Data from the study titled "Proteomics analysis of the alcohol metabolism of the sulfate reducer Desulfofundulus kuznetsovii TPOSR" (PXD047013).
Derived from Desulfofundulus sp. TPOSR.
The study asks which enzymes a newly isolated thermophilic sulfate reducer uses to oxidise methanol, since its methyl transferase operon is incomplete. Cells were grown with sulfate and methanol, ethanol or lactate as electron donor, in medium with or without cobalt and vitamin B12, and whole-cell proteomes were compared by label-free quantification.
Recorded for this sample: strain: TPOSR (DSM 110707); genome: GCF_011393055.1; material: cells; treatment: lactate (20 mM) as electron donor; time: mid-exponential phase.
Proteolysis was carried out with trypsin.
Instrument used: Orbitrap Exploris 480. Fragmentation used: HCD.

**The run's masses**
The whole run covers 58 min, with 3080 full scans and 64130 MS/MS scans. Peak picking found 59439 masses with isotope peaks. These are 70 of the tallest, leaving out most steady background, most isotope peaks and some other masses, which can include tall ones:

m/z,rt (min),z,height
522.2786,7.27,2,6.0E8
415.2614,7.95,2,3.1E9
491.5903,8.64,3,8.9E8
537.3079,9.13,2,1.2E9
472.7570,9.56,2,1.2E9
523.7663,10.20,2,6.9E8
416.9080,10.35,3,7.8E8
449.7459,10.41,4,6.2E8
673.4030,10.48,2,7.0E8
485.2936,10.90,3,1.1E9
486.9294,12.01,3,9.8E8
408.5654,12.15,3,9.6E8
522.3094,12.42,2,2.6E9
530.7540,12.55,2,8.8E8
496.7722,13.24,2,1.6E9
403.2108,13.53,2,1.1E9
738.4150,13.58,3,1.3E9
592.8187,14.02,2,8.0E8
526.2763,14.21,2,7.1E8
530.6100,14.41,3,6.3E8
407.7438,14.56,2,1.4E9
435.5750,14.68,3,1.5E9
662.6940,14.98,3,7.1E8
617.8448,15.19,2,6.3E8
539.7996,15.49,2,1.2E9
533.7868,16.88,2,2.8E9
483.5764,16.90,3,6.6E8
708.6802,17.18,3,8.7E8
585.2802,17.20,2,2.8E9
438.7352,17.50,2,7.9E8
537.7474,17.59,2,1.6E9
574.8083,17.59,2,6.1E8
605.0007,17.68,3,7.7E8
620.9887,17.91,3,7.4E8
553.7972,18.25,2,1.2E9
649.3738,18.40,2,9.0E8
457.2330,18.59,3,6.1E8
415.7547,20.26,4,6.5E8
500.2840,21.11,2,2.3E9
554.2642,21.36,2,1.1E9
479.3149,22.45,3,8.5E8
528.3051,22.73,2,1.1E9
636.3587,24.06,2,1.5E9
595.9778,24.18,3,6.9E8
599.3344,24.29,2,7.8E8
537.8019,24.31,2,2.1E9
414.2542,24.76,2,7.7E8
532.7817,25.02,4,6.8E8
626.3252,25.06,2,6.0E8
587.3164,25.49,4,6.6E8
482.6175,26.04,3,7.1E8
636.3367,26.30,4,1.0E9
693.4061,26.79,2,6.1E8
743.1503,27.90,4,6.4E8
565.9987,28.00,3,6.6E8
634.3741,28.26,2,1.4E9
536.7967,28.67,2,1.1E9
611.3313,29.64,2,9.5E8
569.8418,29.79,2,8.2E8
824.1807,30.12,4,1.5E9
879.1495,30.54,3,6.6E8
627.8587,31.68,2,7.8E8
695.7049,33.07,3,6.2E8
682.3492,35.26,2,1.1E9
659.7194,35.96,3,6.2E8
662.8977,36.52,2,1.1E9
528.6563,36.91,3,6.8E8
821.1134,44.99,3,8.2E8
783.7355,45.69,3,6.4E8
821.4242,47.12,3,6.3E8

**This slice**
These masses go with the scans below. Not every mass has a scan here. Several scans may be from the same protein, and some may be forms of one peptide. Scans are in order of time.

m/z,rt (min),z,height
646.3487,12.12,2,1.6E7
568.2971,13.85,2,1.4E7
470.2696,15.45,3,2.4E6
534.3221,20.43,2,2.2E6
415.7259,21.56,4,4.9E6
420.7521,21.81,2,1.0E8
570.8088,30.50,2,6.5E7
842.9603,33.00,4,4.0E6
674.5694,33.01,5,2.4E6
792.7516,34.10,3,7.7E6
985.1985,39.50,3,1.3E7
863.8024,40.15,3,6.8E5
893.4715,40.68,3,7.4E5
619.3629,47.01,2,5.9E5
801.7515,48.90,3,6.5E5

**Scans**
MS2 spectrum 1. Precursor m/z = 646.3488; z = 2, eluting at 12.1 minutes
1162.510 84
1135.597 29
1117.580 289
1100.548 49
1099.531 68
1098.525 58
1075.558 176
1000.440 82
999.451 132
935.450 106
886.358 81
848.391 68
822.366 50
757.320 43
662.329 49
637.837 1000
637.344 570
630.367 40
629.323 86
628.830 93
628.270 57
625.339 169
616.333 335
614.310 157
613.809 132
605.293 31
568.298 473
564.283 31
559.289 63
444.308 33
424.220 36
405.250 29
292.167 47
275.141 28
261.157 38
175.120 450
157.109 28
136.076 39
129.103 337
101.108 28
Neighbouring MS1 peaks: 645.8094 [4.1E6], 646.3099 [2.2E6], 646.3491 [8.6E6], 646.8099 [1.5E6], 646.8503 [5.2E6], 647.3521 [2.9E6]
Call: no confident match

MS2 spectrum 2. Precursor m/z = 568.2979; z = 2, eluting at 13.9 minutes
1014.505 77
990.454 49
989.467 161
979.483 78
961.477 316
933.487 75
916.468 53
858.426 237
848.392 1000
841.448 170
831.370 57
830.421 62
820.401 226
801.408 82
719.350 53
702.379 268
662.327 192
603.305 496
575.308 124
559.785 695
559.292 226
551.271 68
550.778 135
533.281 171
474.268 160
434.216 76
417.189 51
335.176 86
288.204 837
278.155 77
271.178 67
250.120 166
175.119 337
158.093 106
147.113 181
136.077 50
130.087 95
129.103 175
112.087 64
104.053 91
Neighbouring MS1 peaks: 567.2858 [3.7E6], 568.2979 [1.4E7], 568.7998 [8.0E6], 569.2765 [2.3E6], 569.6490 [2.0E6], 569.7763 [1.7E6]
Call: no reliable match

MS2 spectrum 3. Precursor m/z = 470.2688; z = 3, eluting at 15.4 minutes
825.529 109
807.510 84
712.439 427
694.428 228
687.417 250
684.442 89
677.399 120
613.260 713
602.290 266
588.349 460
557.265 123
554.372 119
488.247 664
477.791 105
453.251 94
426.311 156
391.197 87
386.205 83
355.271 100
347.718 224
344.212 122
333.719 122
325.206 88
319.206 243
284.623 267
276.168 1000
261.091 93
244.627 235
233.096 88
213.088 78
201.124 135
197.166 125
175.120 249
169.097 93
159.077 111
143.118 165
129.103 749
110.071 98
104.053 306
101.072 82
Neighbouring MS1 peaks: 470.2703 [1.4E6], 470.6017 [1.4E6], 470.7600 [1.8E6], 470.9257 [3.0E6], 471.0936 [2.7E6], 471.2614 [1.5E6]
Call: KILAQT(-h2o)GINPDTR (confidence 0.90)
Annotated peaks: 101.072 (Imm-Q) | 175.120 (y1) | 213.088 (PD internal) | 244.627 (y4(2+)) | 276.168 (y2) | 319.206 (b6(2+)) | 347.718 (b7(2+)) | 355.271 (b3) | 391.197 (y3) | 426.311 (b4) | 488.247 (y4) | 554.372 (b5) | 602.290 (y5) | 677.399 (b7-NH3) | 694.428 (b7) | 807.510 (b8)

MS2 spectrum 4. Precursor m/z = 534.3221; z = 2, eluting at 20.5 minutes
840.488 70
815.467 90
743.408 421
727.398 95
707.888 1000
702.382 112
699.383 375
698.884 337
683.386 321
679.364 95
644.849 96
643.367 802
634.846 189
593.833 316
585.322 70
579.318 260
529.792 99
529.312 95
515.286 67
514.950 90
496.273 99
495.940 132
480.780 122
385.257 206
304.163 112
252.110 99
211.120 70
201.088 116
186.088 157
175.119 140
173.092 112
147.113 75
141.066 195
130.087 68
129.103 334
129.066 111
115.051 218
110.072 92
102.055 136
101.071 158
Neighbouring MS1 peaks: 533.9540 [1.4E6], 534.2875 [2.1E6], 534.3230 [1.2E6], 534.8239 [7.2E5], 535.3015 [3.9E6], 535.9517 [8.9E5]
Call: ARIAGVDLPR (confidence 0.90)
Annotated peaks: 175.119 (y1) | 211.120 (b2-NH3) | 385.257 (y3) | 683.386 (b7) | 840.488 (y8)

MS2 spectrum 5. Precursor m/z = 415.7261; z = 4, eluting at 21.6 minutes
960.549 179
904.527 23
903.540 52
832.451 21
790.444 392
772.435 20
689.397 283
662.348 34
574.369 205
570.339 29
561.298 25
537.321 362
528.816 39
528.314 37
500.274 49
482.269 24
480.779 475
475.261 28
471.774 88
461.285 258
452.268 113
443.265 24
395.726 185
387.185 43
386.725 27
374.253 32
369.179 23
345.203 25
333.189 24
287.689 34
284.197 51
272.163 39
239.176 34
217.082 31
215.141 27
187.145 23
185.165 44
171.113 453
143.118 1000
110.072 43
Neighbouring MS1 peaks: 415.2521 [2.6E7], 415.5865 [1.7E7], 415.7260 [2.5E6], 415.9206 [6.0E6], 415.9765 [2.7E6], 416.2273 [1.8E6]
Call: no confident match
A peptide near this m/z would explain some peaks: AVIGLTDISARK (3+, m/z 415.25): 171.113 (b2) | 284.197 (b3) | 374.253 (y3) | 461.285 (y4) | 574.369 (y5) | 689.397 (y6) | 790.444 (y7) | 960.549 (y9)

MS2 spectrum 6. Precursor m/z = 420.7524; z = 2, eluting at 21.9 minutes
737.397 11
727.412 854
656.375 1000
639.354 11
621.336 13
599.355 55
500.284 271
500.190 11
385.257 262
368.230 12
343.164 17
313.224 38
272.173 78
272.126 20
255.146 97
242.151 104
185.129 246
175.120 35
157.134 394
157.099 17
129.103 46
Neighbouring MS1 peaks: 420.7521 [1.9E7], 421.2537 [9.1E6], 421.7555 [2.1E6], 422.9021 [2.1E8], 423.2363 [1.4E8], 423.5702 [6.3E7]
Call: IAGVDLPR (confidence 0.99)
Annotated peaks: 129.103 (GV-CO internal) | 157.099 (GV internal) | 157.134 (a2) | 175.120 (y1) | 185.129 (b2) | 242.151 (b3) | 255.146 (y2-NH3) | 272.126 (GVD internal) | 272.173 (y2) | 343.164 (AGVD internal) | 368.230 (y3-NH3) | 385.257 (y3) | 500.284 (y4) | 599.355 (y5) | 639.354 (y6-NH3) | 656.375 (y6) | 727.412 (y7)

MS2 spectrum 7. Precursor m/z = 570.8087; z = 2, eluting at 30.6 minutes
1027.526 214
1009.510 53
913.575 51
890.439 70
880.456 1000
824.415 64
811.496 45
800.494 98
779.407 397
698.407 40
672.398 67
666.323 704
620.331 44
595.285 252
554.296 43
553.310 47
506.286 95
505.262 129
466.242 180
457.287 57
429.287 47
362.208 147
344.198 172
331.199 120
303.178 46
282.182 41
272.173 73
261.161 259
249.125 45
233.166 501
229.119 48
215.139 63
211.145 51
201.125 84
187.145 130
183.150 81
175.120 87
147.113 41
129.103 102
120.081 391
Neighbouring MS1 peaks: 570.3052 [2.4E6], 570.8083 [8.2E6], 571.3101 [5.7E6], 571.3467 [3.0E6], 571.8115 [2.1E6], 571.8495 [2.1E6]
Call: IFTLAEYAGR (confidence 0.99)
Annotated peaks: 120.081 (Imm-F) | 175.120 (y1) | 187.145 (TL-CO internal) | 215.139 (TL internal) | 233.166 (a2) | 249.125 (FT internal) | 261.161 (b2) | 303.178 (y3) | 344.198 (b3-H2O) | 362.208 (b3) | 457.287 (b4-H2O) | 466.242 (y4) | 505.262 (y9-H2O(2+)) | 595.285 (y5) | 666.323 (y6) | 779.407 (y7) | 880.456 (y8) | 1009.510 (y9-H2O) | 1027.526 (y9)

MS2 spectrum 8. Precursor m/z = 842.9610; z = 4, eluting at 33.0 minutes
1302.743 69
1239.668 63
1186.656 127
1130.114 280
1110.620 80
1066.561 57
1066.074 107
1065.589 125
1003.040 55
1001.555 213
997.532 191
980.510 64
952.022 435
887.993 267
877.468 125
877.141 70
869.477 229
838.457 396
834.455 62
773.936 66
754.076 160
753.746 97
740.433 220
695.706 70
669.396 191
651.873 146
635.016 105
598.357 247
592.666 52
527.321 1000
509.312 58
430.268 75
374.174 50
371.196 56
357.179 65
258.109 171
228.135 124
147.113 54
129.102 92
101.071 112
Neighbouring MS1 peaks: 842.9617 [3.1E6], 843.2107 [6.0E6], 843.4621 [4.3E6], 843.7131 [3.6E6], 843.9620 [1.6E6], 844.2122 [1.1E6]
Call: MRKFKVLVNGEPFEVQVQEIQEAAAPPSVK (confidence 0.99)
Annotated peaks: 101.071 (Imm-Q) | 129.102 (y1-H2O) | 147.113 (y1) | 228.135 (VQ internal) | 258.109 (QE internal) | 357.179 (EVQ internal) | 371.196 (QEI internal) | 374.174 (EPF internal) | 430.268 (y4) | 509.312 (y5-H2O) | 527.321 (y5) | 598.357 (y6) | 635.016 (b16(3+)) | 651.873 (b11(2+)) | 669.396 (y7) | 740.433 (y8) | 753.746 (b19(3+)) | 754.076 (b19(3+) 13C) | 773.936 (b13(2+)) | 838.457 (b14(2+)) | 869.477 (y9) | 877.141 (b22(3+)) | 877.468 (b22(3+) 13C) | 887.993 (b15(2+)) | 952.022 (b16(2+)) | 997.532 (y10) | 1001.555 (b17(2+)) | 1065.589 (b18(2+)) | 1110.620 (y11) | 1130.114 (b19(2+)) | 1186.656 (b20(2+)) | 1239.668 (y12) | 1302.743 (b11)

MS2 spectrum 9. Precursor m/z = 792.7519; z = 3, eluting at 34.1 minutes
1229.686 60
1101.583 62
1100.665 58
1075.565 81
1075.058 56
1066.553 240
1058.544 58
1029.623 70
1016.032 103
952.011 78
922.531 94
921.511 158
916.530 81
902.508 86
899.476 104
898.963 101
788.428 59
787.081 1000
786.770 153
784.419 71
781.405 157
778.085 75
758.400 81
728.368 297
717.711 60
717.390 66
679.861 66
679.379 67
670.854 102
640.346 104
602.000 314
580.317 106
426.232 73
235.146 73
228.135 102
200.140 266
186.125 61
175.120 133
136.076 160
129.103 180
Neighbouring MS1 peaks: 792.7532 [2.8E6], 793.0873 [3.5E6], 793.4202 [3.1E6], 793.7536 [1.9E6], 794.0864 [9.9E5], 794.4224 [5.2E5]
Call: NLTEDEVNRLRDVIEKNYR (confidence 0.90)
Annotated peaks: 136.076 (Imm-Y) | 175.120 (y1) | 200.140 (a2) | 228.135 (b2) | 580.317 (y4) | 670.854 (b11(2+)) | 728.368 (b12(2+)) | 787.081 (parent-NH3(3+)) | 788.428 (y12(2+)) | 898.963 (b15(2+)) | 902.508 (y14(2+)) | 921.511 (y7) | 1016.032 (y16-NH3(2+)) | 1066.553 (y17-NH3(2+)) | 1075.058 (y17(2+)) | 1075.565 (y17(2+) 13C)

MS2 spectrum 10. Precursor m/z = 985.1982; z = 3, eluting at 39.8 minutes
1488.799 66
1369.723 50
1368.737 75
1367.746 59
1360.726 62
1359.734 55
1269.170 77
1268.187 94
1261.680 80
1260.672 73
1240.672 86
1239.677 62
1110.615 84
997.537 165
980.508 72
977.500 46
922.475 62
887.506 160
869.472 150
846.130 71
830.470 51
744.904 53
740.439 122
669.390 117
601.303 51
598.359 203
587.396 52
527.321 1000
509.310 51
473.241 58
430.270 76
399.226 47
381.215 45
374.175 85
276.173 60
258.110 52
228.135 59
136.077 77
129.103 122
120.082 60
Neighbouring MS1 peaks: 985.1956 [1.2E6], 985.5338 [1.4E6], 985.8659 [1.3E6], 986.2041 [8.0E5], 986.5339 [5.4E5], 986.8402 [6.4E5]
Compared with scan 8, the neutral mass is about 415.24 Da lighter. The peaks in common include that scan's y5, y6, y7, y8, y9, y10, y11 and y12. Shifted by that mass, divided by the ion's charge: that scan's b11 to 887.506 (b8 here), b19(2+) to 922.475 (b16(2+) here).
Call: FKVLVNGEPFEVQVQEIQEAAAPPSVK (confidence 0.99)
Annotated peaks: 120.082 (Imm-F) | 129.103 (y1-H2O) | 228.135 (VQ internal) | 258.110 (QE internal) | 276.173 (b2) | 374.175 (EPF internal) | 381.215 (PPSV internal) | 430.270 (y4) | 473.241 (PFEV internal) | 509.310 (y5-H2O) | 527.321 (y5) | 587.396 (b5) | 598.359 (y6) | 601.303 (PFEVQ internal) | 669.390 (y7) | 740.439 (y8) | 869.472 (y9) | 887.506 (b8) | 922.475 (b16(2+)) | 980.508 (y10-NH3) | 997.537 (y10) | 1110.615 (y11) | 1239.677 (y12) | 1240.672 (y12 13C) | 1260.672 (b11) | 1261.680 (b11 13C) | 1359.734 (b12) | 1360.726 (b12 13C) | 1367.746 (y13)

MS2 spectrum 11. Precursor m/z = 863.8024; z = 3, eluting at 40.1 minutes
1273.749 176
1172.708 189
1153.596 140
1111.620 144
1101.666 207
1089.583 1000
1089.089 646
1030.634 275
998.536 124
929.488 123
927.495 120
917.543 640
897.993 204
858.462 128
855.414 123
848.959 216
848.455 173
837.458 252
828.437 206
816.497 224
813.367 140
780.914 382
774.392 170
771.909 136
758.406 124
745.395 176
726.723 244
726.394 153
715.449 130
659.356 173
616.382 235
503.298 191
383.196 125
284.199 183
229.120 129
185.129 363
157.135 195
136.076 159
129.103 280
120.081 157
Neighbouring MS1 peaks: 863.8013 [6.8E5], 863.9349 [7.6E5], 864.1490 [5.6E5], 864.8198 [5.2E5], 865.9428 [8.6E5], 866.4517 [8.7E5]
Call: LAVEPGEVVEIDQVLAVEKD(-h2o)GELR (confidence 0.15); alternatively LAVEPGEVVEIDQVLAVEKDGE(-h2o)LR (confidence 0.10); alternatively LAVEPGEVVEIDQVLAVE(-h2o)KDGELR (confidence 0.10); alternatively something else (confidence 0.65)
Annotated peaks for the leading candidate: 157.135 (a2) | 185.129 (b2) | 284.199 (b3) | 383.196 (VEPG internal) | 828.437 (y7) | 848.455 (y15(2+)) | 848.959 (y15(2+) 13C) | 897.993 (y16(2+)) | 927.495 (y8) | 998.536 (y9) | 1089.089 (y20(2+)) | 1089.583 (y20(2+) 13C) | 1111.620 (y10) | 1153.596 (y21(2+))

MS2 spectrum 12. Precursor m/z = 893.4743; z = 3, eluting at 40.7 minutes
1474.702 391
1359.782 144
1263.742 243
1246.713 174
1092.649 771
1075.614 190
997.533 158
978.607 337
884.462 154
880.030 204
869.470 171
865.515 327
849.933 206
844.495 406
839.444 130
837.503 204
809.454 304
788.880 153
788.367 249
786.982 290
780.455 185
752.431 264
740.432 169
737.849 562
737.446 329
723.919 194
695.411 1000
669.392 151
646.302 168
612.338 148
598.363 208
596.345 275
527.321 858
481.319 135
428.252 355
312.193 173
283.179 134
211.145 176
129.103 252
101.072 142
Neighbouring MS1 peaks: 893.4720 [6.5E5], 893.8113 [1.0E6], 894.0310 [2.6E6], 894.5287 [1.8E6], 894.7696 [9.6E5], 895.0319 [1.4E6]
Against scan 10, the neutral mass is about 275.17 Da lighter. The peaks in common include that scan's y5, y6, y7, y8, y9 and y10. Shifted by that mass: that scan's b8 to 612.338 (b6 here).
Call: VLVNGEPFEVQVQEIQEAAAPPSVK (confidence 0.90)
Annotated peaks: 101.072 (Imm-Q) | 129.103 (y1-H2O) | 527.321 (y5) | 598.363 (y6) | 612.338 (b6) | 669.392 (y7) | 740.432 (y8) | 869.470 (y9) | 997.533 (y10)

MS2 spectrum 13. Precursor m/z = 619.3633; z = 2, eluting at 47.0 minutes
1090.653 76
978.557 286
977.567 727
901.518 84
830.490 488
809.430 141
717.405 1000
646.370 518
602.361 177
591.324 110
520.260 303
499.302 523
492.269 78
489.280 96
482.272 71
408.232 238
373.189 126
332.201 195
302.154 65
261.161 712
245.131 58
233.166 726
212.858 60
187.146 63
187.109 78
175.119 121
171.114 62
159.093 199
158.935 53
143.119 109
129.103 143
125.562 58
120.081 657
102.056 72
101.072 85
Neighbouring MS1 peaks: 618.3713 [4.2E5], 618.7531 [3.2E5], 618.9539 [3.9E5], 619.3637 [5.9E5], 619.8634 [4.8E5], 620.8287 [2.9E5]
Call: FLFLAFPGVAR (confidence 0.99)
Annotated peaks: 120.081 (Imm-F) | 143.119 (VA-CO internal) | 171.114 (VA internal) | 175.119 (y1) | 233.166 (a2) | 245.131 (FP internal) | 261.161 (b2) | 332.201 (FLA internal) | 373.189 (AFPG internal) | 408.232 (b3) | 482.272 (y5-NH3) | 489.280 (y9(2+)) | 499.302 (y5) | 646.370 (y6) | 717.405 (y7) | 830.490 (y8) | 977.567 (y9) | 1090.653 (y10)

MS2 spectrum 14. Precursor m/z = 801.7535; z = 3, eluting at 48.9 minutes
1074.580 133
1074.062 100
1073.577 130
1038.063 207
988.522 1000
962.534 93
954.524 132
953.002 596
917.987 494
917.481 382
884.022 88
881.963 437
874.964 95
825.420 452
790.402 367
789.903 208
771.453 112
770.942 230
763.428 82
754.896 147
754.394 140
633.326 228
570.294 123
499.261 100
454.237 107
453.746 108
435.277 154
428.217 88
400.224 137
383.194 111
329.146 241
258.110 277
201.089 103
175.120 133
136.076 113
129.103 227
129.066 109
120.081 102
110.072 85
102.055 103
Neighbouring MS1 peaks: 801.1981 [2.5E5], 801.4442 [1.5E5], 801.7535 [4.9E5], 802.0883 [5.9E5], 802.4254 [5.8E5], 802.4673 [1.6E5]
Call: AGEAVAAALAALEPFDERADFLR (confidence 0.99)
Annotated peaks: 102.055 (Imm-E) | 120.081 (Imm-F) | 129.066 (b2) | 175.120 (y1) | 201.089 (EA internal) | 258.110 (b3) | 329.146 (b4) | 400.224 (a5) | 428.217 (b5) | 435.277 (y3) | 453.746 (y7(2+)) | 499.261 (b6) | 570.294 (b7) | 633.326 (y10(2+)) | 754.394 (y12(2+)) | 754.896 (y12(2+) 13C) | 789.903 (y13(2+)) | 790.402 (y13(2+) 13C) | 825.420 (y14(2+)) | 881.963 (y15(2+)) | 917.481 (y16(2+)) | 917.987 (y16(2+) 13C) | 953.002 (y17(2+)) | 988.522 (y18(2+)) | 1038.063 (y19(2+)) | 1073.577 (y20(2+))

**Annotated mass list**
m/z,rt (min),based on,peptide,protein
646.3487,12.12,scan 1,not assigned,-
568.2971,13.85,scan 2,not assigned,-
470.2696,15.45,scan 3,KILAQT(-h2o)GINPDTR,rpsM
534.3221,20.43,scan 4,ARIAGVDLPR,rpsM
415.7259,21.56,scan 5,not assigned,-
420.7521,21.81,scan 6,IAGVDLPR,rpsM
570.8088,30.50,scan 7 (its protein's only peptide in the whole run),IFTLAEYAGR,Protein-tyrosine phosphatase (A0A1M6HMX2) (rests on one peptide)
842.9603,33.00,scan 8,MRKFKVLVNGEPFEVQVQEIQEAAAPPSVK,Glutaconyl-CoA decarboxylase (A0A1M6BJZ0)
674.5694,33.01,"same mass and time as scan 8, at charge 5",MRKFKVLVNGEPFEVQVQEIQEAAAPPSVK,Glutaconyl-CoA decarboxylase (A0A1M6BJZ0)
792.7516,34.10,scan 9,NLTEDEVNRLRDVIEKNYR,rpsM
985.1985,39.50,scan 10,FKVLVNGEPFEVQVQEIQEAAAPPSVK,Glutaconyl-CoA decarboxylase (A0A1M6BJZ0)
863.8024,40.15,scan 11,LAVEPGEVVEIDQVLAVEKD(-h2o)GELR (only a guess),"rplU, if the peptide is right"
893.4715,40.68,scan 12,VLVNGEPFEVQVQEIQEAAAPPSVK,Glutaconyl-CoA decarboxylase (A0A1M6BJZ0)
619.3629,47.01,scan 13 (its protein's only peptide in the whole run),FLFLAFPGVAR,Tetraprenyl-beta-curcumene synthase (A0A1M6G5P4) (rests on one peptide)
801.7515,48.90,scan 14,AGEAVAAALAALEPFDERADFLR,Farnesyl diphosphate synthase (A0A1M6I681)

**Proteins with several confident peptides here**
- Scans 3, 4, 6 and 9: 4 peptides of Small ribosomal subunit protein uS13 (rpsM, A0A1M6GA40, Desulfofundulus thermosubterraneus). These scans cover residues 2-11, 32-44 and 47-65 of its 123 residues.
- Scans 8, 10 and 12: 3 peptides of Glutaconyl-CoA decarboxylase (SAMN02745219_00415, A0A1M6BJZ0, Desulfofundulus thermosubterraneus). These scans cover residues 1-30 of its 145 residues.